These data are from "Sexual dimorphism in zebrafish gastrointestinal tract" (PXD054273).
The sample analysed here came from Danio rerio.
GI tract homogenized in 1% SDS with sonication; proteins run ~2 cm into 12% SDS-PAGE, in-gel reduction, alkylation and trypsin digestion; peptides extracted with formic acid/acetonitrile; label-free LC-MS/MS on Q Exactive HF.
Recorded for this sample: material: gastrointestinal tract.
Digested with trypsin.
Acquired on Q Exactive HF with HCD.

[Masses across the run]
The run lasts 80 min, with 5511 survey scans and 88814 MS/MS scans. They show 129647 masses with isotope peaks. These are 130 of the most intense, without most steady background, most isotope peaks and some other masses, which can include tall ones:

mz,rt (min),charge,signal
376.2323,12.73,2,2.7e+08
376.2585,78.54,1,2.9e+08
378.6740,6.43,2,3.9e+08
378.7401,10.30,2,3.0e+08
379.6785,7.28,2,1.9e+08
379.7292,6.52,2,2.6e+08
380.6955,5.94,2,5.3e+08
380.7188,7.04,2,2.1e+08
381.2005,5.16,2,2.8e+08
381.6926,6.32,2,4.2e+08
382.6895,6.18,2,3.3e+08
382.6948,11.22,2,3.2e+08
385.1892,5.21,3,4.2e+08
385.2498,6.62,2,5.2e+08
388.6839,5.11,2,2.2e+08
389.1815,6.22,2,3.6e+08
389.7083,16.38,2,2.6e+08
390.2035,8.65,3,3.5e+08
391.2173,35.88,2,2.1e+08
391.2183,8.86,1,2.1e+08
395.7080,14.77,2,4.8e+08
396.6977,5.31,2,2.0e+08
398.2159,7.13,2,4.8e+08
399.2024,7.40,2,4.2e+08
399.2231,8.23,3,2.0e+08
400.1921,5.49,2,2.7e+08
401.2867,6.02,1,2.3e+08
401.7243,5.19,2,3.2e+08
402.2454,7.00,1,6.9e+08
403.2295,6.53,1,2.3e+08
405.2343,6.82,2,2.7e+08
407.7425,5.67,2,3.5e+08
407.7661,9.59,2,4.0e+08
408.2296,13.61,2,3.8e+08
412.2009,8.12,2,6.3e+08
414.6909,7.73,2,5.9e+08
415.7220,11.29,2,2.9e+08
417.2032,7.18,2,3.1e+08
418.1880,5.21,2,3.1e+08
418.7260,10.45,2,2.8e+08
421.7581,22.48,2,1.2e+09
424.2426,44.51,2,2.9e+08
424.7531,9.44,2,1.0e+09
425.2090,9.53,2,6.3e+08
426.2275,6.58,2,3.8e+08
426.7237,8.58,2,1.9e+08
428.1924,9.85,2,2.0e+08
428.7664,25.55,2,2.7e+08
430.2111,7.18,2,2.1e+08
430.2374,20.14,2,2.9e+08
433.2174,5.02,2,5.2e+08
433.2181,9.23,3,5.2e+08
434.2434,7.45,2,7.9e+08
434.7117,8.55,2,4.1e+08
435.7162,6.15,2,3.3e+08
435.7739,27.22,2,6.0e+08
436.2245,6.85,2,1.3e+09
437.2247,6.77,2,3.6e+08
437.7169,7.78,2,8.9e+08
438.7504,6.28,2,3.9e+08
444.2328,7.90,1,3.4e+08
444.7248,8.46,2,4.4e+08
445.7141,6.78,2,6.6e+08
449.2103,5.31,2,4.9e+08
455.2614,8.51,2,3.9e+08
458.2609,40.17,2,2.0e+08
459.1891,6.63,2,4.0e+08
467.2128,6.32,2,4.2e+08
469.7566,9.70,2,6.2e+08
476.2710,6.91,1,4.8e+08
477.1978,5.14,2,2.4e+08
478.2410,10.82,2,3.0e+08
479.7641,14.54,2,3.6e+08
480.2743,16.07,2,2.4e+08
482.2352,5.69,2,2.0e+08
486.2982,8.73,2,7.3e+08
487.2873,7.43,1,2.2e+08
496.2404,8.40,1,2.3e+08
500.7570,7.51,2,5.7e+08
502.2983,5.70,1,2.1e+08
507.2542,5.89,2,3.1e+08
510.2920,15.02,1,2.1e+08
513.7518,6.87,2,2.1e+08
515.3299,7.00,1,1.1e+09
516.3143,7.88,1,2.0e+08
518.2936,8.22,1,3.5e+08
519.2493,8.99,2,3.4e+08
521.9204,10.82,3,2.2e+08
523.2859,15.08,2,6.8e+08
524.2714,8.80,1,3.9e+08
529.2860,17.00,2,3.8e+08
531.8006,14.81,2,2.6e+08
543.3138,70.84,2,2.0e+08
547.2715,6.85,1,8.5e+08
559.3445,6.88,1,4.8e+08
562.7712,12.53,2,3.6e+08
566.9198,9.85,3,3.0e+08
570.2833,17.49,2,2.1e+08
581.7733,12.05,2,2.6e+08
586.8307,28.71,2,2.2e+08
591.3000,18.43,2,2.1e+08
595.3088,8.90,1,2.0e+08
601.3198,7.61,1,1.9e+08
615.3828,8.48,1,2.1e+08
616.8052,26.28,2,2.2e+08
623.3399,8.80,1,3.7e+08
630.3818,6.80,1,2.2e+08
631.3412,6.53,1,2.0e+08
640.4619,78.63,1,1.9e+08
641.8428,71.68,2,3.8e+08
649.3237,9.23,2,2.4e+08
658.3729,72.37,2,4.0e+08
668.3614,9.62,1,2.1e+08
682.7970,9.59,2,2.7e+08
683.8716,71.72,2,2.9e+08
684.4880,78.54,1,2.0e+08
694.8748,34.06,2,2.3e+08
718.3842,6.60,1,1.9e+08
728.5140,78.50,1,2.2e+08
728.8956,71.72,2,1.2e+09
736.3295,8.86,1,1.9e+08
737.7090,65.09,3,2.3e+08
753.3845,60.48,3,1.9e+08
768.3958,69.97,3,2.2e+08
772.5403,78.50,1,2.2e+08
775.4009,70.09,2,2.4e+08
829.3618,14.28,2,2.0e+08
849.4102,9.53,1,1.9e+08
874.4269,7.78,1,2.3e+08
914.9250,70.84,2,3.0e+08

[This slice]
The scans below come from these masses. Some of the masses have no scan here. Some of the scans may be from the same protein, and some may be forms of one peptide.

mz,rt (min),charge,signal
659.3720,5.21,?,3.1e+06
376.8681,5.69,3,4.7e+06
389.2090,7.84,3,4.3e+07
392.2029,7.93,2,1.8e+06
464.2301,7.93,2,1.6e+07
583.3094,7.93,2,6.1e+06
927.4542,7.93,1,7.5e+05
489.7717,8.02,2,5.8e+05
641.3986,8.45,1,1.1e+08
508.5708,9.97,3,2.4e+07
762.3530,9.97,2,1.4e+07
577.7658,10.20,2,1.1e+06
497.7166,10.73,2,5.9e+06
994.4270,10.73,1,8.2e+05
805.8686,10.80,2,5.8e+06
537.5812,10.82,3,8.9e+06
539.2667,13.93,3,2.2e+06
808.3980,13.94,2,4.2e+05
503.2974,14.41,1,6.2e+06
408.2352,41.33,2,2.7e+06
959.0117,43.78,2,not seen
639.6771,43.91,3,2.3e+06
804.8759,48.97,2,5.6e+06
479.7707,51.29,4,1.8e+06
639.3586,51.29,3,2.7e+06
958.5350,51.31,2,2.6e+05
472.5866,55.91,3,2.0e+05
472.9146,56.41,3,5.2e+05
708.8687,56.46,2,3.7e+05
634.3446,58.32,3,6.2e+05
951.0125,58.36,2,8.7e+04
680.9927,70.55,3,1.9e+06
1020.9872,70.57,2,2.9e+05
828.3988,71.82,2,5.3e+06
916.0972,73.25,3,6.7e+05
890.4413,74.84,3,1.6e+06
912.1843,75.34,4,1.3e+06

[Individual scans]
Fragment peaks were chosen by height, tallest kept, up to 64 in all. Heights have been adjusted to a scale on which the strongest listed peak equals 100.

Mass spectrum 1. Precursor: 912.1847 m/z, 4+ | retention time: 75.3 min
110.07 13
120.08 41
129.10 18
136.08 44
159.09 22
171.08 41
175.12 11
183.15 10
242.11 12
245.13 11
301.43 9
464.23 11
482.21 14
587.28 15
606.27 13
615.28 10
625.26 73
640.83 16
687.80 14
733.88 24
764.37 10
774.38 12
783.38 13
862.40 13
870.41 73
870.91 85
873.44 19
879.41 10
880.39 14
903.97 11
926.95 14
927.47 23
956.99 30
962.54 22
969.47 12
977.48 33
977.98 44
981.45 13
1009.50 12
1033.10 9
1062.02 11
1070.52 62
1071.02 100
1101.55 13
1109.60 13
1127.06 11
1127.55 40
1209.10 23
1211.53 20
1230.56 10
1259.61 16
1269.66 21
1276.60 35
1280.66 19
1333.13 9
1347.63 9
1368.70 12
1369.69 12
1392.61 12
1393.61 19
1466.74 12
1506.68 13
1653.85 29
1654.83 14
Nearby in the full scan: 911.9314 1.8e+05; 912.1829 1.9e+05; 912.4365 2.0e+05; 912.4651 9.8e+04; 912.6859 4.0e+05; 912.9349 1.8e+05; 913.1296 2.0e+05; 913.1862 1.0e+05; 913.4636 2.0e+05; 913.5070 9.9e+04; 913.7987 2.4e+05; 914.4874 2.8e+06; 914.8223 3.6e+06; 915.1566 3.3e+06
Peak labels: y1+ = 175.12, y6+ = 764.37, y7+ = 879.41, y11+ = 1276.60, y12+ = 1347.63, y16++ = 870.41, y17++ = 926.95, y18++ = 977.48, y19++ = 1070.52, y20++ = 1127.06, b6+ = 625.26, b9+ = 880.39, b12++ = 615.28, b13+ = 1392.61, b10-H2O++ = 482.21, b12-H2O+ = 1211.53, b12-H2O++ = 606.27, b13-H2O++ = 687.80, internal-PASHA = 464.23, H immonium = 110.07, F immonium = 120.08, Y immonium = 136.08, W immonium = 159.09, y16++ M+1 = 870.91, y18++ M+1 = 977.98, y19++ M+1 = 1071.02, y20++ M+1 = 1127.55, b13+ M+1 = 1393.61
Candidate sequences: {"HDDSVAPGTTFTYIWTLPASHAPGKDDTNC(cam)LTR with an M+1 precursor": "highly likely"}
From: ferroxidase (cp, Q7ZU12)

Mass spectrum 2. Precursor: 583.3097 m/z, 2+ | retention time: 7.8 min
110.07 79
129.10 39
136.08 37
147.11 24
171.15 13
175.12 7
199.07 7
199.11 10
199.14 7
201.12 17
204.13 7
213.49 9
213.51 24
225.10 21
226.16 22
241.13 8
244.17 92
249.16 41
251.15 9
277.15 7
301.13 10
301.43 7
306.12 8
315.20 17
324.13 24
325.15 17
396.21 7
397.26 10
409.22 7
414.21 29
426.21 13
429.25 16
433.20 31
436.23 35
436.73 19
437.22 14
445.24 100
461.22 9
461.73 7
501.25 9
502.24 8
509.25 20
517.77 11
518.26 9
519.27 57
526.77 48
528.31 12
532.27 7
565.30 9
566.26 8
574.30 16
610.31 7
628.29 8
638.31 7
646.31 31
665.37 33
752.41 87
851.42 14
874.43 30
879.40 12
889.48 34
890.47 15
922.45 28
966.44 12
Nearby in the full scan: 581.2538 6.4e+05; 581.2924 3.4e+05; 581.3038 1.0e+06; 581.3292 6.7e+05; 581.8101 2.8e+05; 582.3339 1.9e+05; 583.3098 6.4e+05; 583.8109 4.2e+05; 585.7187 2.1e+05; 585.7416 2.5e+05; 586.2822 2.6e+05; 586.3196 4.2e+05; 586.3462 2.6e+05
Peak labels: y1+ = 147.11, y2+ = 244.17, y3+ = 315.20, y4+ = 429.25, y5+ = 528.31, y6+ = 665.37, y7+ = 752.41, y8+ = 889.48, y8++ = 445.24, y9++ = 526.77, b2+ = 277.15, b3+ = 414.21, b4+ = 501.25, b5+ = 638.31, b7+ = 851.42, b7++ = 426.21, b8+ = 922.45, b8++ = 461.73, y1-H2O+ = 129.10, y2-H2O+ = 226.16, y8-H2O++ = 436.23, y8-NH3++ = 436.73, y9-H2O++ = 517.77, y9-NH3++ = 518.26, b3-H2O+ = 396.21, a2+ = 249.16, a5+ = 610.31, precursor-H2O++ = 574.30, internal-HS = 225.10, internal-YH = 301.13, H immonium = 110.07, Y immonium = 136.08
Candidate sequences: {"IYHSHVNAPK": "almost certain"}
From: ferroxidase (cp, Q7ZU12)

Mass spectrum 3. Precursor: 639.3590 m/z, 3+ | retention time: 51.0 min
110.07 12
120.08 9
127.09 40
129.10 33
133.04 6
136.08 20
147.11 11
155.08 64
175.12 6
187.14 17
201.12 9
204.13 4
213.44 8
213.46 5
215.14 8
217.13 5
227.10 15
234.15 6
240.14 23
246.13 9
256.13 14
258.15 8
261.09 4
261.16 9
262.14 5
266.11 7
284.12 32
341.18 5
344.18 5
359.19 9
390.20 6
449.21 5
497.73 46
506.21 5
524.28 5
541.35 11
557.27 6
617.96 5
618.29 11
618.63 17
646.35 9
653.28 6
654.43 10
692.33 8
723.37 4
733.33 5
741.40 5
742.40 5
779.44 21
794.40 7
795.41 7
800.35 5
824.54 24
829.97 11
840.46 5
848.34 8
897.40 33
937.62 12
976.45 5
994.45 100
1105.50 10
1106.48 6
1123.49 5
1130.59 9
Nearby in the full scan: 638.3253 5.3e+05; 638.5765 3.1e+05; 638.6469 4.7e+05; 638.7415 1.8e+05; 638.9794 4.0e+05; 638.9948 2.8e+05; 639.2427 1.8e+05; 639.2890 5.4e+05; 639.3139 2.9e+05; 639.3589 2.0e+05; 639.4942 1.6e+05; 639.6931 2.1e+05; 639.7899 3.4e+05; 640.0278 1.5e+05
Peak labels: y1+ = 175.12, y5+ = 541.35, y6+ = 654.43, y8+ = 824.54, y9+ = 937.62, y14++ = 779.44, y15++ = 829.97, b2+ = 258.15, b3+ = 359.19, b2-H2O+ = 240.14, b3-H2O+ = 341.18, H immonium = 110.07
Candidate sequences: {"EKTPEEQHLGILGPVIR": "highly likely"}
From: ferroxidase (cp, Q7ZU12)
Likely co-fragmented peptide: GPEPPFFDEDK, charge 2, m/z 639.29; its peaks: y1+ = 147.11, b2+ = 155.08, y2+ = 262.14, b3+ = 284.12, y6+ = 800.35, y7+ = 897.40, y8+ = 994.45

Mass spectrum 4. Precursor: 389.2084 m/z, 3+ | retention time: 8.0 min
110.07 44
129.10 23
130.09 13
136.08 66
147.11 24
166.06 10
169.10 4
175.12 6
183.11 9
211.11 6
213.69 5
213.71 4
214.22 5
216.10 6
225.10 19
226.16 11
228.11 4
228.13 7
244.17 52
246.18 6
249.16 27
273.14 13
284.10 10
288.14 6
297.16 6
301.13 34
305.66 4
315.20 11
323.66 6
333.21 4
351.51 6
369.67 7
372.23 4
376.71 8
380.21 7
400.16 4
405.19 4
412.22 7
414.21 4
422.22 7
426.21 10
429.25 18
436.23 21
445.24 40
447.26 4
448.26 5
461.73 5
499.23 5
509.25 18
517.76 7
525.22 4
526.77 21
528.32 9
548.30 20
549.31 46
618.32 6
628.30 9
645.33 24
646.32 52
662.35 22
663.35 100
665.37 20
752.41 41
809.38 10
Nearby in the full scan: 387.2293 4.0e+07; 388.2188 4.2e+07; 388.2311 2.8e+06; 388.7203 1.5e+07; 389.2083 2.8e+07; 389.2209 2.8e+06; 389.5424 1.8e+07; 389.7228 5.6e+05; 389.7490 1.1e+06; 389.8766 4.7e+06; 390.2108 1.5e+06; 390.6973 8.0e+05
Same neutral mass as scan 2, in a different charge state and at about the same time. Shared peaks include that scan's y2+, y3+, y4+, y5+, y6+, y7+, y8++ and y9++.
Peak labels: y1+ = 147.11, y2+ = 244.17, y3+ = 315.20, y4+ = 429.25, y5+ = 528.32, y6+ = 665.37, y7+ = 752.41, y7++ = 376.71, y8++ = 445.24, y8+++ = 297.16, y9++ = 526.77, y9+++ = 351.51, b3+ = 414.21, b7++ = 426.21, b8++ = 461.73, y1-H2O+ = 129.10, y1-NH3+ = 130.09, y2-H2O+ = 226.16, y4-NH3+ = 412.22, y8-H2O++ = 436.23, y9-H2O++ = 517.76, a2+ = 249.16, internal-AP = 169.10, internal-HS = 225.10, internal-YH-CO = 273.14, internal-YH = 301.13, internal-HVNA = 422.22, internal-YHSH = 525.22, H immonium = 110.07, Y immonium = 136.08
Candidate sequences: {"IYHSHVNAPK": "almost certain"}
From: ferroxidase (cp, Q7ZU12)

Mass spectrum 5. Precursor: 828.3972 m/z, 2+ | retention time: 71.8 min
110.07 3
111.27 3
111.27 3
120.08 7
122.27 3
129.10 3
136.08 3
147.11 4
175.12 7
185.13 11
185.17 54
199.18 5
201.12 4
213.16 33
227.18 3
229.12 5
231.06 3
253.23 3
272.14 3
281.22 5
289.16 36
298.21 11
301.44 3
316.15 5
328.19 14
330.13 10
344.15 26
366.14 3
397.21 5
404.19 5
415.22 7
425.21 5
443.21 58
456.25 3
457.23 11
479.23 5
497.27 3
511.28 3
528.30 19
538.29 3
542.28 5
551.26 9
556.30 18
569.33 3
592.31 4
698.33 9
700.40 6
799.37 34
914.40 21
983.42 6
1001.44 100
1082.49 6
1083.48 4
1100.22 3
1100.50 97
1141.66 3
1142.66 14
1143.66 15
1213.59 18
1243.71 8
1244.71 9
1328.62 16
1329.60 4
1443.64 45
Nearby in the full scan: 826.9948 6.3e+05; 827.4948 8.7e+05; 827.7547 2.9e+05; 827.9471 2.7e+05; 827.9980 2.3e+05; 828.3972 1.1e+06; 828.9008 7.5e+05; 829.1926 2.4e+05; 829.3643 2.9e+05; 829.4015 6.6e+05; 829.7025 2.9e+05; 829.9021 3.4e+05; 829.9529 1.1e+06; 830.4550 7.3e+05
Peak labels: y1+ = 175.12, y2+ = 289.16, y3+ = 404.19, y4+ = 551.26, y5+ = 698.33, y6+ = 799.37, y7+ = 914.40, y8+ = 1001.44, y9+ = 1100.50, y10+ = 1213.59, y11+ = 1328.62, y12+ = 1443.64, b2+ = 213.16, b3+ = 328.19, b4+ = 443.21, b5+ = 556.30, y2-NH3+ = 272.14, y8-H2O+ = 983.42, y9-H2O+ = 1082.49, y9-NH3+ = 1083.48, b4-H2O+ = 425.21, b5-H2O+ = 538.29, a2+ = 185.17, a4+ = 415.22, a5+ = 528.30, internal-DI-CO = 201.12, internal-DI = 229.12, internal-DD = 231.06, internal-VDD = 330.13, internal-DDI = 344.15, F immonium = 120.08
Candidate sequences: {"LVDDIVSDTFFDNR": "almost certain"}
From: ferroxidase (cp, Q7ZU12)

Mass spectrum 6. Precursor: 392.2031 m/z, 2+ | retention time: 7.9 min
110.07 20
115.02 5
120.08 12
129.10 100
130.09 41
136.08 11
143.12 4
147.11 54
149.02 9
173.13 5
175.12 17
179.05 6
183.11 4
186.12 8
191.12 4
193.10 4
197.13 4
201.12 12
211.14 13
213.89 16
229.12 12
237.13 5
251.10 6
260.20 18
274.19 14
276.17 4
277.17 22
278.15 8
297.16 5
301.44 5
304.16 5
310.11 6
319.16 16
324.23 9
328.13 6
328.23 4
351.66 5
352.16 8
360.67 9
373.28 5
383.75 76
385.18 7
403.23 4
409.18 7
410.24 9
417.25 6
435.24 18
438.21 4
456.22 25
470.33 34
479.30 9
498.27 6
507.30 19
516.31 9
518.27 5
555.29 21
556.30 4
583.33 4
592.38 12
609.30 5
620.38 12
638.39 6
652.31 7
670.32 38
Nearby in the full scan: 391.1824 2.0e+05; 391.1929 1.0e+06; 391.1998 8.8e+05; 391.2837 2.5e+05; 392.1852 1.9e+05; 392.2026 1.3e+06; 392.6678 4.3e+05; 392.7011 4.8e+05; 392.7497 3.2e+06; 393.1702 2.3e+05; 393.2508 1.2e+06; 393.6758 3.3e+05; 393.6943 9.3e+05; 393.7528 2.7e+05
Peak labels: y1+ = 147.11, y3+ = 319.16, y4+ = 456.22, y5+ = 555.29, y5++ = 278.15, y6+ = 670.32, b2+ = 229.12, y1-H2O+ = 129.10, y1-NH3+ = 130.09, y4-H2O+ = 438.21, y6-H2O+ = 652.31, a2+ = 201.12, internal-HGD = 310.11, internal-DVH = 352.16, internal-DVHG = 409.18, H immonium = 110.07
Candidate sequences: {"LDVHGDK": "almost certain"}
From: ferroxidase (cp, Q7ZU12)

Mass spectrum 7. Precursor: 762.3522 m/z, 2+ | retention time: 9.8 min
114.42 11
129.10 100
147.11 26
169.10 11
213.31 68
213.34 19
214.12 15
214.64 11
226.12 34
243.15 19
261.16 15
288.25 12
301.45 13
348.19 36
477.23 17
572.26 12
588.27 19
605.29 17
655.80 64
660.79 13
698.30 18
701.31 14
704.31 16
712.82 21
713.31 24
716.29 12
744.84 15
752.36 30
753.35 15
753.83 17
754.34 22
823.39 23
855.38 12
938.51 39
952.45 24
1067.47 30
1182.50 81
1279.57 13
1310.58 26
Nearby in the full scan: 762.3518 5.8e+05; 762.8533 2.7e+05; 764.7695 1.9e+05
Peak labels: y1+ = 147.11, y2+ = 261.16, y3+ = 348.19, y4+ = 477.23, y5+ = 605.29, y6+ = 752.36, y7+ = 823.39, y8+ = 952.45, y9+ = 1067.47, y10+ = 1182.50, y11+ = 1310.58, y11++ = 655.80, y12++ = 712.82, b2+ = 214.12, b5+ = 572.26, b6+ = 701.31, y1-H2O+ = 129.10, y2-H2O+ = 243.15, y5-NH3+ = 588.27, y12-NH3++ = 704.31, b7-H2O+ = 754.34, precursor-H2O++ = 753.35, precursor-NH3++ = 753.83, y12++ M+1 = 713.31
Candidate sequences: {"VNKDDEAFQESNK": "almost certain"}
From: ferroxidase (cp, Q7ZU12)

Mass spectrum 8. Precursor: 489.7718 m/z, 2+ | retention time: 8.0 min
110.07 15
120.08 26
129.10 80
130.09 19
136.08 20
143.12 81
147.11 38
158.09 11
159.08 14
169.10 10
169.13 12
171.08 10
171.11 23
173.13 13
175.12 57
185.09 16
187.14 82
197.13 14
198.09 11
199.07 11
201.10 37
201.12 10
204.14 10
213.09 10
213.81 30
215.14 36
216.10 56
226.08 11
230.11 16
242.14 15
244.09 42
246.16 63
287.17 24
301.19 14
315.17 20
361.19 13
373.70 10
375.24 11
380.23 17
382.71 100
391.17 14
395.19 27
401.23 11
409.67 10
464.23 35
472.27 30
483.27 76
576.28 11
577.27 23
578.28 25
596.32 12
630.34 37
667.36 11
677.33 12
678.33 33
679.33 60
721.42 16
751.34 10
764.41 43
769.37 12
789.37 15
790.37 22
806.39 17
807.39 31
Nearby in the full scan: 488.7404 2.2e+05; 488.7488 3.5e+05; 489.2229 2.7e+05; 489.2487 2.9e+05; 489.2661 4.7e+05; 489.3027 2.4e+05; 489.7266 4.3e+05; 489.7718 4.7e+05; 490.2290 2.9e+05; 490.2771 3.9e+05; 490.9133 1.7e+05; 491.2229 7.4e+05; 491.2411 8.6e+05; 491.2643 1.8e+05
Peak labels: y1+ = 147.11, y2+ = 204.14, y3+ = 301.19, y6+ = 596.32, y7+ = 667.36, y8+ = 764.41, y8++ = 382.71, b2+ = 215.14, y1-H2O+ = 129.10, y1-NH3+ = 130.09, y8-H2O++ = 373.70, b2-H2O+ = 197.13, a2+ = 187.14, internal-PASHA = 464.23, H immonium = 110.07
Candidate sequences: {"TLPASHAPGK": "almost certain"}
From: ferroxidase (cp, Q7ZU12)

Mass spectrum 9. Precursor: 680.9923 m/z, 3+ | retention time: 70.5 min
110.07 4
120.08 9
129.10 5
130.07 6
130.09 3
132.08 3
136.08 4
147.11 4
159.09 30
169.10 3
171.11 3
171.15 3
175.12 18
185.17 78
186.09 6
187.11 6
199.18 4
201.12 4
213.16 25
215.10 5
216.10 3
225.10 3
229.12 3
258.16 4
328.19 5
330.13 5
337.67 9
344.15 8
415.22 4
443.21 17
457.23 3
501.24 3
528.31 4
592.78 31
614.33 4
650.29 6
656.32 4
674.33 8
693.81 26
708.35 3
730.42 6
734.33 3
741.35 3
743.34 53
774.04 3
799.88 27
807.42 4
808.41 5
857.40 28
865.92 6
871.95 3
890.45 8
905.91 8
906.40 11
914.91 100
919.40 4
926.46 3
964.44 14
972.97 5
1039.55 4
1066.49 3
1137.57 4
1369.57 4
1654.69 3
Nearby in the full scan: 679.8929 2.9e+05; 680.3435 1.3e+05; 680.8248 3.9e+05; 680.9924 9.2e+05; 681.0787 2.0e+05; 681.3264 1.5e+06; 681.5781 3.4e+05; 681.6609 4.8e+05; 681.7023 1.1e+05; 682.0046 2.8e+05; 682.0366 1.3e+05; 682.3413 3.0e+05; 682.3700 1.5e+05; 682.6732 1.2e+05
Compared with scan 5, this peptide measures about 385.18 Da heavier. Shared peaks include that scan's b2+, b3+, b4+ and y1+. Shifted by that mass: that scan's y2+ to 674.33 (y5+ here).
Peak labels: y1+ = 175.12, y5+ = 674.33, y5++ = 337.67, y9++ = 592.78, y10++ = 650.29, y11++ = 693.81, y12++ = 743.34, y13++ = 799.88, y14++ = 857.40, y15++ = 914.91, y16++ = 964.44, b2+ = 213.16, b3+ = 328.19, b4+ = 443.21, y7-NH3+ = 919.40, y11-NH3+ = 1369.57, y12-H2O++ = 734.33, y15-H2O++ = 905.91, y15-NH3++ = 906.40, a2+ = 185.17, a4+ = 415.22, internal-VS-H2O = 169.10, internal-VS = 187.11, internal-DI-CO = 201.12, internal-VD = 215.10, internal-DI = 229.12, internal-VDD = 330.13, internal-DDI = 344.15, F immonium = 120.08
Candidate sequences: {"LVDDIVSDTFFDNRNDR": "almost certain"}
From: ferroxidase (cp, Q7ZU12)

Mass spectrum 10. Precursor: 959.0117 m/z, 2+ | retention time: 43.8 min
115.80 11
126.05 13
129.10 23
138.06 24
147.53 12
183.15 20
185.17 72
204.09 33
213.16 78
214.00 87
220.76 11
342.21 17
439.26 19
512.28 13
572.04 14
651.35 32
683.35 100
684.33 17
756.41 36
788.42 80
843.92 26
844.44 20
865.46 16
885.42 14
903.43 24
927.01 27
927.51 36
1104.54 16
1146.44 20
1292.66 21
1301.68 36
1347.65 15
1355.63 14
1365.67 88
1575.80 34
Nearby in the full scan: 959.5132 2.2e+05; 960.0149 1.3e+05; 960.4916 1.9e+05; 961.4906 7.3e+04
Peak labels: y4+ = 512.28, y12+ = 1365.67, y12++ = 683.35, y14+ = 1575.80, y14++ = 788.42, b2+ = 213.16, b3+ = 342.21, b4+ = 439.26, y1-H2O+ = 129.10, y12-H2O+ = 1347.65, y12-CH4SO++ = 651.35, y14-CH4SO++ = 756.41, y15-H2O++ = 843.92, y15-NH3++ = 844.44, a2+ = 185.17, precursor-CH4SO++ = 927.01, precursor-CH4SO++ M+1 = 927.51
Candidate sequences: {"VIEPLPAAM(ox)VRPDTTYK": "highly likely"}
From: ferroxidase (cp, Q7ZU12)

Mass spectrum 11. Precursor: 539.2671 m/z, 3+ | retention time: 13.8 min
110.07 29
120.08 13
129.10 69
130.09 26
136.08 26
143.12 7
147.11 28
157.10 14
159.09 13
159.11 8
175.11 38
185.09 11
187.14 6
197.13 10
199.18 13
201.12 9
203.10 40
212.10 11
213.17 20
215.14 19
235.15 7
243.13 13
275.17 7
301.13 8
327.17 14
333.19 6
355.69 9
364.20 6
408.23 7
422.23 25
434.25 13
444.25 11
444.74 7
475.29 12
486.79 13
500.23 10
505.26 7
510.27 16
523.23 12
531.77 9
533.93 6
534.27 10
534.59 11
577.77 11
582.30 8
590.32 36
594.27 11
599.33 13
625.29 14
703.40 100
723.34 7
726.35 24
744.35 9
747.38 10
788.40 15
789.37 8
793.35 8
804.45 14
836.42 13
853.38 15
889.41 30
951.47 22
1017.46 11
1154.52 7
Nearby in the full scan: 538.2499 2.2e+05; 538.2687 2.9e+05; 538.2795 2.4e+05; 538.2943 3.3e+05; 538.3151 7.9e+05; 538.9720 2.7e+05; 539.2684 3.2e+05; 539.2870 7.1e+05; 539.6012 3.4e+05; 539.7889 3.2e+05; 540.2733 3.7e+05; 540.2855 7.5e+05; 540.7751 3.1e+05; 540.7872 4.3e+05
Peak labels: y4+ = 510.27, y5+ = 625.29, y6+ = 726.35, y7+ = 889.41, y8+ = 1017.46, y9+ = 1154.52, y9++ = 577.77, y12++ = 744.35, b5+ = 599.33, b6++ = 364.20, y8-H2O++ = 500.23, b5-NH3+ = 582.30, b6-NH3++ = 355.69, H immonium = 110.07, Y immonium = 136.08
Candidate sequences: {"KAVYHQYTDATYR": "almost certain"}
From: ferroxidase (cp, Q7ZU12)

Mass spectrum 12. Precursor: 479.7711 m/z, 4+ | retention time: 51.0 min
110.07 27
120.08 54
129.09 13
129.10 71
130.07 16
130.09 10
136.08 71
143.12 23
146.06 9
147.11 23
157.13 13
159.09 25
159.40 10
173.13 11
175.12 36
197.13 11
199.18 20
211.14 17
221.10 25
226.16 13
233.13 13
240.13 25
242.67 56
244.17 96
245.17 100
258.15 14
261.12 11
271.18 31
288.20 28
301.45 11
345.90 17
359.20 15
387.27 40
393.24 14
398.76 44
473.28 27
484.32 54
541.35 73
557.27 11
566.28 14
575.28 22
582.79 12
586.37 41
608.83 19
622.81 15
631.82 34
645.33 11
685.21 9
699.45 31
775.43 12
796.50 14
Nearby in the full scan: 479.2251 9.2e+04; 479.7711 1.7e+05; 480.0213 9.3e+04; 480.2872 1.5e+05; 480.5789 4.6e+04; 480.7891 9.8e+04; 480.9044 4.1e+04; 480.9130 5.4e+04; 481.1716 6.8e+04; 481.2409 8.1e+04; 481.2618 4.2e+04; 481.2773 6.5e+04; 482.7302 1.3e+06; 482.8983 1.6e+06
Same neutral mass as scan 3, at another charge and at about the same time. Shared peaks include that scan's b2+, b3+, y1+ and y5+.
Peak labels: y1+ = 175.12, y2+ = 288.20, y3+ = 387.27, y4+ = 484.32, y4++ = 242.67, y5+ = 541.35, y5++ = 271.18, b2+ = 258.15, b3+ = 359.20, b10++ = 575.28, b11++ = 631.82, b2-H2O+ = 240.13, b10-H2O++ = 566.28, b11-H2O++ = 622.81, H immonium = 110.07
Candidate sequences: {"EKTPEEQHLGILGPVIR": "almost certain"}
From: ferroxidase (cp, Q7ZU12)

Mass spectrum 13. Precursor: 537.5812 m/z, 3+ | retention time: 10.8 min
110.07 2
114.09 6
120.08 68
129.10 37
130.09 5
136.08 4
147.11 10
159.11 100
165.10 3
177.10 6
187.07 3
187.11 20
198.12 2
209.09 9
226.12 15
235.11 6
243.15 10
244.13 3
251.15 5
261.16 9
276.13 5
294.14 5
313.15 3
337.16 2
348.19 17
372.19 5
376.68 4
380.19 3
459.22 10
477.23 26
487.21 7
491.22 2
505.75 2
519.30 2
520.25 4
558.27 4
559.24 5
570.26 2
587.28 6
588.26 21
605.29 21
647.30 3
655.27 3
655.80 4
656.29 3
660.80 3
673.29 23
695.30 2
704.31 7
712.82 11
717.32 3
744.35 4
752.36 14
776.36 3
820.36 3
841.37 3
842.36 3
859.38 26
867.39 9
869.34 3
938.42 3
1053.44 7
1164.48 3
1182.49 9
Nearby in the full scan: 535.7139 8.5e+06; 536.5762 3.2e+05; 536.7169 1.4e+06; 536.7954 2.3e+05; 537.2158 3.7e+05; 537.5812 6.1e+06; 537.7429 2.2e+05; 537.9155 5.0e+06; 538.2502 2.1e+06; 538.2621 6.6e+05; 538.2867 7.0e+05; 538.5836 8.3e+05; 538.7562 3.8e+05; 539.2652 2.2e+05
Peak labels: y1+ = 147.11, y2+ = 261.16, y3+ = 348.19, y4+ = 477.23, y5+ = 605.29, y6+ = 752.36, y6++ = 376.68, y7+ = 867.39, y8+ = 938.42, y9+ = 1053.44, y10+ = 1182.49, y11++ = 655.80, y12++ = 712.82, b2+ = 187.11, b7+ = 744.35, b8+ = 859.38, y1-H2O+ = 129.10, y1-NH3+ = 130.09, y2-H2O+ = 243.15, y2-NH3+ = 244.13, y4-H2O+ = 459.22, y5-H2O+ = 587.28, y5-NH3+ = 588.26, y5-H2O++ = 294.14, y10-H2O+ = 1164.48, y12-NH3++ = 704.31, b6-NH3+ = 656.29, b8-H2O+ = 841.37, b8-NH3+ = 842.36, a2+ = 159.11, internal-DA = 187.07, internal-FQ = 276.13, internal-NKE = 372.19, internal-NKED = 487.21, F immonium = 120.08
Candidate sequences: {"SVNKEDADFQESNK": "almost certain"}
From: ferroxidase (cp, Q7ZU12)

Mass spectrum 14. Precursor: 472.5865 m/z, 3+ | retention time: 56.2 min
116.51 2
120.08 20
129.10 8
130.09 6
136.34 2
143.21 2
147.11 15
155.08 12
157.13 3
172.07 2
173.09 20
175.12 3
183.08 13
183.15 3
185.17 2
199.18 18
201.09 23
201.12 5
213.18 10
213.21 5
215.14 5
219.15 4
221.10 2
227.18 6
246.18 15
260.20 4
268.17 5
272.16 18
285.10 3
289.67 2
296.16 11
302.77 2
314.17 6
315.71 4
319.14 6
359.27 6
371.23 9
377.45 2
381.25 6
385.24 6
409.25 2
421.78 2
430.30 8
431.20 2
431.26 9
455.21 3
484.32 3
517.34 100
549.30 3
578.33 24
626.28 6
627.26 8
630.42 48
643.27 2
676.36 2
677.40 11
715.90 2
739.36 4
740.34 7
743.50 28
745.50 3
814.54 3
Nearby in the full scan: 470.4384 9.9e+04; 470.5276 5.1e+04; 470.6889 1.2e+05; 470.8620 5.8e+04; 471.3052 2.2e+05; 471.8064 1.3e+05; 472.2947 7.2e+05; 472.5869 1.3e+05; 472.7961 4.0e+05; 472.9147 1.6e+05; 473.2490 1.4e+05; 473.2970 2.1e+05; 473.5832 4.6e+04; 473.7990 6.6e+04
Peak labels: y1+ = 147.11, y2+ = 260.20, y4+ = 431.26, y5+ = 578.33, y5++ = 289.67, y6+ = 677.40, b2+ = 285.10, b4+ = 455.21, b6+ = 626.28, b7+ = 739.36, y1-H2O+ = 129.10, y1-NH3+ = 130.09, b2-CH4SO+ = 221.10, F immonium = 120.08
Candidate sequences: {"M(ox)HGINGLVFGNLK": "almost certain"}
From: ferroxidase (cp, Q7ZU12)
Likely co-fragmented peptide: EALISALVK, charge 2, m/z 472.29; its peaks: b2+ = 201.09, y2+ = 246.18, b3+ = 314.17, y3+ = 359.27, y4+ = 430.30, y5+ = 517.34, y6+ = 630.42, y7+ = 743.50, y8+ = 814.54

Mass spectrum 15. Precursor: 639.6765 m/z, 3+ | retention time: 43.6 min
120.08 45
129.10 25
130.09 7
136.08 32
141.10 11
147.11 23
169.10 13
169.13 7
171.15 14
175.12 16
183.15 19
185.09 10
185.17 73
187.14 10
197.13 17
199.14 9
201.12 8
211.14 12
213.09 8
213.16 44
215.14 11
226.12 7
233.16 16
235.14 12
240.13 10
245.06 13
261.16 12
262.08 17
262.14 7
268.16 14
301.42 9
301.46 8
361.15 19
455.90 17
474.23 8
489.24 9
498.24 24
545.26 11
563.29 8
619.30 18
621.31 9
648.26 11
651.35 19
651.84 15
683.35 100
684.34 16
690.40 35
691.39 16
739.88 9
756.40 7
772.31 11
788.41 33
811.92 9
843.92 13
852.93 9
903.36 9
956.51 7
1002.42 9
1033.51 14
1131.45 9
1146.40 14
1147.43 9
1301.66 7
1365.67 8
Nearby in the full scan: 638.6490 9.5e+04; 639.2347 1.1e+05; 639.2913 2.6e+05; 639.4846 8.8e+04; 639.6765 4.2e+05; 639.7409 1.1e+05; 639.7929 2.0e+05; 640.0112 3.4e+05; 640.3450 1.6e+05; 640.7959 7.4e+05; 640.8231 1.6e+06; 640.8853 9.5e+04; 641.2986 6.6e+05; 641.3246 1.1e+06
The same neutral mass as scan 10, in a different charge state and at about the same time. The peaks in common include scan 10's b2+, y12+, y12++ and y14++.
Peak labels: y1+ = 147.11, y12+ = 1365.67, y12++ = 683.35, y13++ = 739.88, y14++ = 788.41, y15++ = 852.93, b2+ = 213.16, y1-H2O+ = 129.10, y1-NH3+ = 130.09, y12-CH4SO++ = 651.35, y15-H2O++ = 843.92, a2+ = 185.17, internal-PAA = 240.13, Y immonium = 136.08
Candidate sequences: {"VIEPLPAAM(ox)VRPDTTYK": "highly likely"}
From: ferroxidase (cp, Q7ZU12)

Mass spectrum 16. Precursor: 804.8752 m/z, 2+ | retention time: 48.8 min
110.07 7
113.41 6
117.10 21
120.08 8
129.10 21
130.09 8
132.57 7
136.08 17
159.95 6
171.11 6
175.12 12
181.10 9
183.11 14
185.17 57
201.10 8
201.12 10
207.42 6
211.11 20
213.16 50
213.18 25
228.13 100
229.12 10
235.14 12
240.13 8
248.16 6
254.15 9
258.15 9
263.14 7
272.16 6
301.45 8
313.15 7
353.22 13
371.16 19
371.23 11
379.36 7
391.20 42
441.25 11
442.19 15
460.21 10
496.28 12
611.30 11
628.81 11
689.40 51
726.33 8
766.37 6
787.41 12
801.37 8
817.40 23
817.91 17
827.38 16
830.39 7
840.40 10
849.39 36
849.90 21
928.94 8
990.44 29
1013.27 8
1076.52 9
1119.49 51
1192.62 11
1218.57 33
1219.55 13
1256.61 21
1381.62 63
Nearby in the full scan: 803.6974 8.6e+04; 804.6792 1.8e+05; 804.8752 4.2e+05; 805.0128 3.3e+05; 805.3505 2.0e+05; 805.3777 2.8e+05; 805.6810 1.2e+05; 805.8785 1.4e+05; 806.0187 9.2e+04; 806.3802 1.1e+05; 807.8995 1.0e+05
Peak labels: y2+ = 248.16, y4+ = 496.28, y5+ = 611.30, y6+ = 726.33, y7+ = 827.38, y8+ = 990.44, y9+ = 1119.49, y10+ = 1218.57, y11+ = 1381.62, b2+ = 228.13, b3+ = 391.20, y1-H2O+ = 129.10, y1-NH3+ = 130.09, b2-NH3+ = 211.11, F immonium = 120.08, Y immonium = 136.08
Candidate sequences: {"VQYVEYTDDTFTK": "almost certain"}
From: ferroxidase (cp, Q7ZU12)

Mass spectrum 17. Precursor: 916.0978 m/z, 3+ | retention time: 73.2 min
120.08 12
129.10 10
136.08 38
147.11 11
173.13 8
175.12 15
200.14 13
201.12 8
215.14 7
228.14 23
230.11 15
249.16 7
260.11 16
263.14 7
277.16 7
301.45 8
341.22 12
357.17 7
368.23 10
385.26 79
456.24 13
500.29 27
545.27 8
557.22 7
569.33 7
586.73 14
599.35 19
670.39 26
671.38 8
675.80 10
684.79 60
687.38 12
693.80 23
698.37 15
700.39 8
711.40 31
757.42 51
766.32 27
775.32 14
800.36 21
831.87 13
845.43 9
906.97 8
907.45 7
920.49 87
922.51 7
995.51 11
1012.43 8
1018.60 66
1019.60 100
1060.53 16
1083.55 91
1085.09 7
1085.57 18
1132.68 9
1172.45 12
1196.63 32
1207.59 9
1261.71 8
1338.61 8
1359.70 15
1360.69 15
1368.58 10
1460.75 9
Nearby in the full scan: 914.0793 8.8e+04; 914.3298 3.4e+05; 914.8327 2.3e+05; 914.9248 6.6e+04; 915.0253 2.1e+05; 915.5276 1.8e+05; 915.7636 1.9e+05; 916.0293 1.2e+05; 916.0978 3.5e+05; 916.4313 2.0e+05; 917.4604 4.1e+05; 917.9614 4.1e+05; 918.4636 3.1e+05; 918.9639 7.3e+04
Peak labels: y1+ = 175.12, y3+ = 385.26, y4+ = 500.29, y5+ = 599.35, y6+ = 670.39, y7+ = 757.42, y8+ = 920.49, y9+ = 1083.55, y10+ = 1196.63, y11+ = 1359.70, y12+ = 1460.75, b6+ = 557.22, b10+ = 1012.43, b11+ = 1172.45, b11++ = 586.73, b13++ = 693.80, b14++ = 775.32, b15++ = 831.87, y3-NH3+ = 368.23, b13-H2O+ = 1368.58, b13-H2O++ = 684.79, b14-H2O++ = 766.32, internal-LT = 215.14, internal-YL-CO = 249.16, internal-YL = 277.16, internal-PTEK = 456.24, Y immonium = 136.08
Candidate sequences: {"DGGPTEKDPDC(cam)LTYLYYSAVDPIR with an M+1 precursor": "almost certain"}
From: ferroxidase (cp, Q7ZU12)

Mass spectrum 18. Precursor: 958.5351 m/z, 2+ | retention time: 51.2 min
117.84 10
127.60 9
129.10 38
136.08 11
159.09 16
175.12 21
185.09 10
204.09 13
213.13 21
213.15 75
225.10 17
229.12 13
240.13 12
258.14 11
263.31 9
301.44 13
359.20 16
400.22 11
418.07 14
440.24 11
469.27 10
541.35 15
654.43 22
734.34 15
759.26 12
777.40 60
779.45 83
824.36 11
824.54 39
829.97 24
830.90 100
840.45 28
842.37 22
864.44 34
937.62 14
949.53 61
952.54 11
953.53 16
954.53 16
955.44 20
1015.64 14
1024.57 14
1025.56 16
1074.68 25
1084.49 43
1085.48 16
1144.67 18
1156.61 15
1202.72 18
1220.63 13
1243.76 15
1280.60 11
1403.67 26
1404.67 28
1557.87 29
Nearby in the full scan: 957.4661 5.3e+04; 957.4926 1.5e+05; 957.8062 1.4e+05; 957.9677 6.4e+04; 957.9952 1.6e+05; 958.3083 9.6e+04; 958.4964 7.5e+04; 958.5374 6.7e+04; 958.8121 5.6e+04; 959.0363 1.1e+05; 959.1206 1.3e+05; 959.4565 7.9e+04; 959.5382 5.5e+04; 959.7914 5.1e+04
The same neutral mass as scan 12, in a different charge state and at about the same time. Shared peaks include scan 12's b2+, b3+, y1+ and y5+.
Peak labels: y1+ = 175.12, y5+ = 541.35, y6+ = 654.43, y8+ = 824.54, y9+ = 937.62, y10+ = 1074.68, y11+ = 1202.72, y14+ = 1557.87, y14++ = 779.45, y15++ = 829.97, b2+ = 258.14, b3+ = 359.20, b7+ = 842.37, b2-H2O+ = 240.13, b7-H2O+ = 824.36, precursor-H2O++ = 949.53, internal-PEEQHL = 734.34
Candidate sequences: {"EKTPEEQHLGILGPVIR": "almost certain"}
From: ferroxidase (cp, Q7ZU12)

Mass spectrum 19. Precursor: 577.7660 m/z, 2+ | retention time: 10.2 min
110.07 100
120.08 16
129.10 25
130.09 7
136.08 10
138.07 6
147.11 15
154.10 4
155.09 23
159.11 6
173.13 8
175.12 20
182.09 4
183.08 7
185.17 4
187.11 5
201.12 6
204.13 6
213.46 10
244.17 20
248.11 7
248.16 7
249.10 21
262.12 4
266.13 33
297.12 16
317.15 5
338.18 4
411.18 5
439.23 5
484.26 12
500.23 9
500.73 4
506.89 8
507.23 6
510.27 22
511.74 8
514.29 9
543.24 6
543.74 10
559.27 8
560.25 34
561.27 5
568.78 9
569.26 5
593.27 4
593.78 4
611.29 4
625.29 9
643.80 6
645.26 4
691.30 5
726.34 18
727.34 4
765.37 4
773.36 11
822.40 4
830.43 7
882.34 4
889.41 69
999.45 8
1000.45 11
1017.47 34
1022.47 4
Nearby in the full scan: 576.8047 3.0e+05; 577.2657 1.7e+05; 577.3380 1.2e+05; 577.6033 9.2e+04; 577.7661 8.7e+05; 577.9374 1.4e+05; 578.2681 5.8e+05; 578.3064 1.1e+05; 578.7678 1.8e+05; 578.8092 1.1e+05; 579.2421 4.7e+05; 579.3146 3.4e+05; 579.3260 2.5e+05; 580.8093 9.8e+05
Relative to scan 11, this peptide measures about 461.26 Da lighter. Shared peaks include scan 11's y4+, y5+, y6+, y7+ and y8+.
Peak labels: y1+ = 175.12, y2+ = 338.18, y3+ = 439.23, y4+ = 510.27, y5+ = 625.29, y6+ = 726.34, y7+ = 889.41, y8+ = 1017.47, b2+ = 266.13, b5+ = 645.26, y8-H2O+ = 999.45, y8-NH3+ = 1000.45, y8-H2O++ = 500.23, y8-NH3++ = 500.73, b2-H2O+ = 248.11, b2-NH3+ = 249.10, b3-H2O+ = 411.18, H immonium = 110.07, Y immonium = 136.08
Candidate sequences: {"HQYTDATYR": "almost certain"}
From: ferroxidase (cp, Q7ZU12)

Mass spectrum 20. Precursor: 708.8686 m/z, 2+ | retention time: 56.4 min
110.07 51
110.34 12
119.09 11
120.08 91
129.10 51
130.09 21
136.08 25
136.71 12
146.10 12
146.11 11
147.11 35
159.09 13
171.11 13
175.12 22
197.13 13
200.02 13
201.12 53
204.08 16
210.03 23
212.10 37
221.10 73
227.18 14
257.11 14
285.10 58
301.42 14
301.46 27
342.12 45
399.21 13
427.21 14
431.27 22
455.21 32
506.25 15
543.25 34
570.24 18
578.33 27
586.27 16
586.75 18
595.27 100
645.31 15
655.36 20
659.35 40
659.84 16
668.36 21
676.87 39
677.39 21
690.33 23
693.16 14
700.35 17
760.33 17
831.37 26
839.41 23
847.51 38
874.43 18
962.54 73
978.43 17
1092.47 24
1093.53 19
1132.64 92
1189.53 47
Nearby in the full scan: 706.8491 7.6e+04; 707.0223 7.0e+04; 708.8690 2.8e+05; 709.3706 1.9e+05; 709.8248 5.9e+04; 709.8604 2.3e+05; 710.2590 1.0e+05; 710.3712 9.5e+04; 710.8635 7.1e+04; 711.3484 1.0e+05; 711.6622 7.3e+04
Against scan 14, this peptide measures about 0.98 Da heavier. The peaks in common include that scan's b2+, b4+, y1+, y4+ and y5+.
Peak labels: y1+ = 147.11, y4+ = 431.27, y5+ = 578.33, y8+ = 847.51, y9+ = 962.54, y11+ = 1132.64, b2+ = 285.10, b3+ = 342.12, b4+ = 455.21, b5+ = 570.24, b8+ = 839.41, y1-H2O+ = 129.10, y1-NH3+ = 130.09, b2-CH4SO+ = 221.10, a2+ = 257.11, precursor-CH4SO++ = 676.87, precursor-NH3++ = 700.35, H immonium = 110.07, F immonium = 120.08
Candidate sequences: {"M(ox)HGIN(deam)GLVFGNLK": "almost certain"}
From: ferroxidase (cp, Q7ZU12)

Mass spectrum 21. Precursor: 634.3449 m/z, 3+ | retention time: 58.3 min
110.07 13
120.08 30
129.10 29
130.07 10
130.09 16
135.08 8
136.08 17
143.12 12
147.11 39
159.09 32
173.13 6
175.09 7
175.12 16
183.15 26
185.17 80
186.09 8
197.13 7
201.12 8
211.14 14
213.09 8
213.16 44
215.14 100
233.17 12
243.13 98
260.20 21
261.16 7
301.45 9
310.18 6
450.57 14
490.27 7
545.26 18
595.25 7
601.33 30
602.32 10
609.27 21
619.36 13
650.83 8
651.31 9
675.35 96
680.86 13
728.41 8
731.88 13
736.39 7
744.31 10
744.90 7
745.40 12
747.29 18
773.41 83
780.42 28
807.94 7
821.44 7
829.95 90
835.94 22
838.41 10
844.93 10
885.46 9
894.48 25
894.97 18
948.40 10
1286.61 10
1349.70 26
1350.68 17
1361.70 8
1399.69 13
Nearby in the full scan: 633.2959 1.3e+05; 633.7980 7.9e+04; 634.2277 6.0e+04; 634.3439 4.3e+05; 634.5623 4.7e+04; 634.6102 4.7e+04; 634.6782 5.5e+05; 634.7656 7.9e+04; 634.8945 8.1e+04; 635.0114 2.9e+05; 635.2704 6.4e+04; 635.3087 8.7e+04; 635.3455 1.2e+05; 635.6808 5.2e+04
Relative to scan 15, this peptide measures about 15.99 Da lighter. Shared peaks include scan 15's b2+ and y1+. Shifted by that mass, divided by the ion's charge: that scan's y12++ to 675.35, y13++ to 731.88, y14++ to 780.42, y15++ to 844.93.
Peak labels: y1+ = 147.11, y2+ = 310.18, y8++ = 490.27, y12+ = 1349.70, y12++ = 675.35, y13++ = 731.88, y14++ = 780.42, y15++ = 844.93, b2+ = 213.16, y1-H2O+ = 129.10, y1-NH3+ = 130.09, y15-H2O++ = 835.94, a2+ = 185.17, Y immonium = 136.08
Candidate sequences: {"VIEPLPAAMVRPDTTYK": "highly likely"}
From: ferroxidase (cp, Q7ZU12)

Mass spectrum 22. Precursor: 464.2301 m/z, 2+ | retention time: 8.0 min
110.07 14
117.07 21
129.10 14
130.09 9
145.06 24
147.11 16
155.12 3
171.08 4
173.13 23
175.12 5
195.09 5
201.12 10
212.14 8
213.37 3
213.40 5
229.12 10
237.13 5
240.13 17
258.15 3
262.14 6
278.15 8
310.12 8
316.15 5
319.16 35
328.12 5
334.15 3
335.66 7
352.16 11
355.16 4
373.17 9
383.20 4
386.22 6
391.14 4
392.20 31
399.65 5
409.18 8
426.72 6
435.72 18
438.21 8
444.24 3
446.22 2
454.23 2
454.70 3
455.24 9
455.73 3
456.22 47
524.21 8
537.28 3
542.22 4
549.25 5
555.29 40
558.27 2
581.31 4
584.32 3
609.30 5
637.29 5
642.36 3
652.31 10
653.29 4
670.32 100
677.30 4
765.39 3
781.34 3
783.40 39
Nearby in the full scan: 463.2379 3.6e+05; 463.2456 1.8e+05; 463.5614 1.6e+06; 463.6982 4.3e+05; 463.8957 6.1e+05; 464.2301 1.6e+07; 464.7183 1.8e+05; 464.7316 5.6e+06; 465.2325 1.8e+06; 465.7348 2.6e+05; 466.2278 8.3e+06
Against scan 6, this peptide measures about 144.05 Da heavier. The two peak together, so the shorter may have broken off the longer in the ion source. The peaks in common include scan 6's y1+, y3+, y4+, y5+, y5++ and y6+. Shifted by that mass: that scan's b2+ to 373.17 (b4+ here).
Peak labels: y1+ = 147.11, y2+ = 262.14, y3+ = 319.16, y4+ = 456.22, y5+ = 555.29, y5++ = 278.15, y6+ = 670.32, y6++ = 335.66, y7+ = 783.40, y7++ = 392.20, y8++ = 435.72, b2+ = 145.06, b3+ = 258.15, b4+ = 373.17, b6+ = 609.30, b8+ = 781.34, y1-H2O+ = 129.10, y1-NH3+ = 130.09, y4-H2O+ = 438.21, y5-H2O+ = 537.28, y6-H2O+ = 652.31, y6-NH3+ = 653.29, y7-H2O+ = 765.39, y7-H2O++ = 383.20, y8-H2O++ = 426.72, b3-H2O+ = 240.13, b4-H2O+ = 355.16, b5-H2O+ = 454.23, a2+ = 117.07, a6+ = 581.31, internal-SL-CO = 173.13, internal-HG = 195.09, internal-SL = 201.12, internal-LD = 229.12, internal-VH = 237.13, internal-HGD = 310.12, internal-SLD = 316.15, internal-DVH = 352.16, internal-DVHG = 409.18, H immonium = 110.07
Candidate sequences: {"GSLDVHGDK": "almost certain"}
From: ferroxidase (cp, Q7ZU12)

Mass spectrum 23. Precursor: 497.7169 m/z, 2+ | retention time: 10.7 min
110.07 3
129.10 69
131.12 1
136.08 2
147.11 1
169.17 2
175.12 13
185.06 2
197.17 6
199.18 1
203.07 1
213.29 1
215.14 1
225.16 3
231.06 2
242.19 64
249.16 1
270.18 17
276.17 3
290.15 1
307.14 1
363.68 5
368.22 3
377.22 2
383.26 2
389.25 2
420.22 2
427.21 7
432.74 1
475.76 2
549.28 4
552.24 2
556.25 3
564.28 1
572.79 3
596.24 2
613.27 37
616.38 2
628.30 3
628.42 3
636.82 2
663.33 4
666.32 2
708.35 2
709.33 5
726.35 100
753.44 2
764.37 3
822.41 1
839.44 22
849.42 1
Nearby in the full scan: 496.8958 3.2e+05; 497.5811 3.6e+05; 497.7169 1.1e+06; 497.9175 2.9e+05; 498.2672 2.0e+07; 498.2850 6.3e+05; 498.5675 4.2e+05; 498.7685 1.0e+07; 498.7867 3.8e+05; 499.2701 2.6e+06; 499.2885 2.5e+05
Peak labels: y1+ = 175.12, y2+ = 276.17, y3+ = 389.25, y4+ = 549.28, y5+ = 663.33, y6+ = 764.37, b2+ = 231.06, a2+ = 203.07
Candidate sequences: {"DDTNC(cam)LTR": "highly likely"}
From: ferroxidase (cp, Q7ZU12)

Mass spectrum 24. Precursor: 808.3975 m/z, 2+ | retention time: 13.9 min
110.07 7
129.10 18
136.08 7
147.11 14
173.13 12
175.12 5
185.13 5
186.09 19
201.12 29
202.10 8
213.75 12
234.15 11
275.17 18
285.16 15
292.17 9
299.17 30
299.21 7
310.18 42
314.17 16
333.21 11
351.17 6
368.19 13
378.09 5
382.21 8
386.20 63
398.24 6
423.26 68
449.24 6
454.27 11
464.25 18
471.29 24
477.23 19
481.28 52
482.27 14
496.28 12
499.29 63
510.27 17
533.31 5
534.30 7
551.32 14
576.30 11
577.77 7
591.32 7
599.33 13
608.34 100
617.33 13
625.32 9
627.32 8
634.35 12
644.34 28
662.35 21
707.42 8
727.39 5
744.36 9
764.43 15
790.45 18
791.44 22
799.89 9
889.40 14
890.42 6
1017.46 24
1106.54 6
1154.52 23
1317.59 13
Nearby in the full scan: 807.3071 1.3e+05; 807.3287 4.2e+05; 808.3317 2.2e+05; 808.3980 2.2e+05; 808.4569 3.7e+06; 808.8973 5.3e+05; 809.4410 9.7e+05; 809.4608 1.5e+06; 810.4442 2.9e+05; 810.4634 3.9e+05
Same neutral mass as scan 11, at another charge and at about the same time. Recurring here: that scan's b5+, y4+, y7+, y8+, y9+, y9++ and y12++.
Peak labels: y1+ = 175.12, y4+ = 510.27, y7+ = 889.40, y8+ = 1017.46, y9+ = 1154.52, y9++ = 577.77, y10+ = 1317.59, y12++ = 744.36, b3+ = 299.21, b5+ = 599.33, b6+ = 727.39, b9+ = 1106.54, precursor-NH3++ = 799.89, H immonium = 110.07, Y immonium = 136.08
Candidate sequences: {"KAVYHQYTDATYR": "highly likely"}
From: ferroxidase (cp, Q7ZU12)

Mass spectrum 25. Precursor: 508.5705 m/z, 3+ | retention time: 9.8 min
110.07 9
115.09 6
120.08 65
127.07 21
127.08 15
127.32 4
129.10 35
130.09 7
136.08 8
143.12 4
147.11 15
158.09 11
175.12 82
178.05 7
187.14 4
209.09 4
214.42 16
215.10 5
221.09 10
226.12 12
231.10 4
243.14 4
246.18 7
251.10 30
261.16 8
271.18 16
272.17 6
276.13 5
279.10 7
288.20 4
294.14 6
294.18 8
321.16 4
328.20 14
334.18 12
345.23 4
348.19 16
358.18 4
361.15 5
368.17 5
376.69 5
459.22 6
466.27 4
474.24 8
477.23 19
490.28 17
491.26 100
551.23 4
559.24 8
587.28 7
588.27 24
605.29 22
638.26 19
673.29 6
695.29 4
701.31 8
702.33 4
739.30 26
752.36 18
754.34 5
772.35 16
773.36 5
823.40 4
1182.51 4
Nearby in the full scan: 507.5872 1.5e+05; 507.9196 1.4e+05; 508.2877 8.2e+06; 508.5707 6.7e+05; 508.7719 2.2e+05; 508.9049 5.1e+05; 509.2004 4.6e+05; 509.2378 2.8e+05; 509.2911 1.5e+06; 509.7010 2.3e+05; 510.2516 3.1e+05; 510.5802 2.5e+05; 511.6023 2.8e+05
The same neutral mass as scan 7, at another charge and at about the same time. Shared peaks include that scan's y1+, y2+, y3+, y4+, y5+, y6+, y7+ and y10+.
Peak labels: y1+ = 147.11, y2+ = 261.16, y3+ = 348.19, y4+ = 477.23, y5+ = 605.29, y6+ = 752.36, y6++ = 376.69, y7+ = 823.40, y10+ = 1182.51, b6+ = 701.31, b7+ = 772.35, y1-H2O+ = 129.10, y1-NH3+ = 130.09, y2-H2O+ = 243.14, y4-H2O+ = 459.22, y5-H2O+ = 587.28, y5-NH3+ = 588.27, y5-H2O++ = 294.14, y6-NH3++ = 368.17, b7-H2O+ = 754.34, F immonium = 120.08
Candidate sequences: {"VNKDDEAFQESNK": "almost certain"}
From: ferroxidase (cp, Q7ZU12)

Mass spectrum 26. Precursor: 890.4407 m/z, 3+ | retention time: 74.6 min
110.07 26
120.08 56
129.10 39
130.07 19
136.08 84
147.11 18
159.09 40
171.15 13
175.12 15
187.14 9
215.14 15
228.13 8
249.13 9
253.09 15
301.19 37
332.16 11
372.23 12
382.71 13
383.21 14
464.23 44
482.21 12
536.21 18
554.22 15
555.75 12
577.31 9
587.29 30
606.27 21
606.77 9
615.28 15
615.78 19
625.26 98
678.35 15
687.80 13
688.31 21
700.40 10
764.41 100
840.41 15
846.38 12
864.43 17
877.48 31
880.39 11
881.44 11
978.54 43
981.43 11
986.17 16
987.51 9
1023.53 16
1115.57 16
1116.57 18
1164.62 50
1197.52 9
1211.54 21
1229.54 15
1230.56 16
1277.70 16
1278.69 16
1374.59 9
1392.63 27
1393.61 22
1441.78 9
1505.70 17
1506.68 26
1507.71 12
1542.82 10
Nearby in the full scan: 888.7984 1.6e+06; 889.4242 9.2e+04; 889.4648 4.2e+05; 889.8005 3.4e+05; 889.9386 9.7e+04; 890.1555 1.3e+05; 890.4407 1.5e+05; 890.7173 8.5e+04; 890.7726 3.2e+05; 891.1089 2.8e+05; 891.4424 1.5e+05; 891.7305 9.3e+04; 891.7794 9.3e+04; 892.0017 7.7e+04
Against scan 8, this peptide measures about 1690.77 Da heavier. Recurring here: scan 8's y1+, y3+, y8+ and y8++.
Peak labels: y1+ = 147.11, y3+ = 301.19, y4+ = 372.23, y8+ = 764.41, y8++ = 382.71, y9+ = 877.48, y10+ = 978.54, y11+ = 1164.62, y12+ = 1277.70, b2+ = 253.09, b5+ = 554.22, b6+ = 625.26, b9+ = 880.39, b10+ = 981.43, b12+ = 1229.54, b12++ = 615.28, b14+ = 1505.70, b15++ = 846.38, y1-H2O+ = 129.10, b5-H2O+ = 536.21, b10-H2O++ = 482.21, b11-H2O++ = 555.75, b12-H2O+ = 1211.54, b12-H2O++ = 606.27, b13-H2O+ = 1374.59, b13-H2O++ = 687.80, internal-TL-CO = 187.14, internal-TL = 215.14, internal-TF = 249.13, internal-PASHA = 464.23, H immonium = 110.07, F immonium = 120.08, Y immonium = 136.08, W immonium = 159.09, b12++ M+1 = 615.78, b13-H2O++ M+1 = 688.31
Candidate sequences: {"HDDSVAPGTTFTYIWTLPASHAPGK": "almost certain"}
From: ferroxidase (cp, Q7ZU12)

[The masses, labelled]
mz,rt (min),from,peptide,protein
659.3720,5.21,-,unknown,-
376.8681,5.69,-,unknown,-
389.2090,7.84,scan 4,IYHSHVNAPK,ferroxidase (Q7ZU12)
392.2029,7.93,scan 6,LDVHGDK,ferroxidase (Q7ZU12)
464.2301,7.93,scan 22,GSLDVHGDK,ferroxidase (Q7ZU12)
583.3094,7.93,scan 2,IYHSHVNAPK,ferroxidase (Q7ZU12)
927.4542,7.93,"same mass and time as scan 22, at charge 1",GSLDVHGDK,ferroxidase (Q7ZU12)
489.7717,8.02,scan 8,TLPASHAPGK,ferroxidase (Q7ZU12)
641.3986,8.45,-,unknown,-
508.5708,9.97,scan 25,VNKDDEAFQESNK,ferroxidase (Q7ZU12)
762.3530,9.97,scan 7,VNKDDEAFQESNK,ferroxidase (Q7ZU12)
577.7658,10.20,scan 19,HQYTDATYR,ferroxidase (Q7ZU12)
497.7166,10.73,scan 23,DDTNC(cam)LTR,ferroxidase (Q7ZU12)
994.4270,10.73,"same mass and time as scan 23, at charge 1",DDTNC(cam)LTR,ferroxidase (Q7ZU12)
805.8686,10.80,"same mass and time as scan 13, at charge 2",SVNKEDADFQESNK,ferroxidase (Q7ZU12)
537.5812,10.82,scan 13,SVNKEDADFQESNK,ferroxidase (Q7ZU12)
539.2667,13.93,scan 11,KAVYHQYTDATYR,ferroxidase (Q7ZU12)
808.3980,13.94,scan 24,KAVYHQYTDATYR,ferroxidase (Q7ZU12)
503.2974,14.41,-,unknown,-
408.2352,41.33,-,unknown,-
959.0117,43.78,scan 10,VIEPLPAAM(ox)VRPDTTYK,ferroxidase (Q7ZU12)
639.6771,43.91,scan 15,VIEPLPAAM(ox)VRPDTTYK,ferroxidase (Q7ZU12)
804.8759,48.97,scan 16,VQYVEYTDDTFTK,ferroxidase (Q7ZU12)
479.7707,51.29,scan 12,EKTPEEQHLGILGPVIR,ferroxidase (Q7ZU12)
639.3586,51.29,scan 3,EKTPEEQHLGILGPVIR,ferroxidase (Q7ZU12)
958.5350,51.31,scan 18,EKTPEEQHLGILGPVIR,ferroxidase (Q7ZU12)
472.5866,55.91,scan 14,M(ox)HGINGLVFGNLK,ferroxidase (Q7ZU12)
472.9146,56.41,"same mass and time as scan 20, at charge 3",M(ox)HGIN(deam)GLVFGNLK,ferroxidase (Q7ZU12)
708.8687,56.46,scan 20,M(ox)HGIN(deam)GLVFGNLK,ferroxidase (Q7ZU12)
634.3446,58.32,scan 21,VIEPLPAAMVRPDTTYK,ferroxidase (Q7ZU12)
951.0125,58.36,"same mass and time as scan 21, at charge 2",VIEPLPAAMVRPDTTYK,ferroxidase (Q7ZU12)
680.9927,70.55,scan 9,LVDDIVSDTFFDNRNDR,ferroxidase (Q7ZU12)
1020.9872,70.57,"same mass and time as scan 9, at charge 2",LVDDIVSDTFFDNRNDR,ferroxidase (Q7ZU12)
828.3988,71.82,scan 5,LVDDIVSDTFFDNR,ferroxidase (Q7ZU12)
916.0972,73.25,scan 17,DGGPTEKDPDC(cam)LTYLYYSAVDPIR with an M+1 precursor,ferroxidase (Q7ZU12)
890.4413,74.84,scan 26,HDDSVAPGTTFTYIWTLPASHAPGK,ferroxidase (Q7ZU12)
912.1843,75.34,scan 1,HDDSVAPGTTFTYIWTLPASHAPGKDDTNC(cam)LTR with an M+1 precursor,ferroxidase (Q7ZU12)

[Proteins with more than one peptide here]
- Scans 1, 2, 3, 4, 5, 6, 7, 8, 9, 10, 11, 12, 13, 14, 15, 16, 17, 18, 19, 20, 21, 22, 23, 24, 25 and 26: 18 peptides of ferroxidase (cp, Q7ZU12). These scans cover residues 72-84, 148-190, 206-214, 249-261, 400-416, 424-436, 439-455, 514-530, 538-561, 619-632 and 972-984 of its 1087 residues.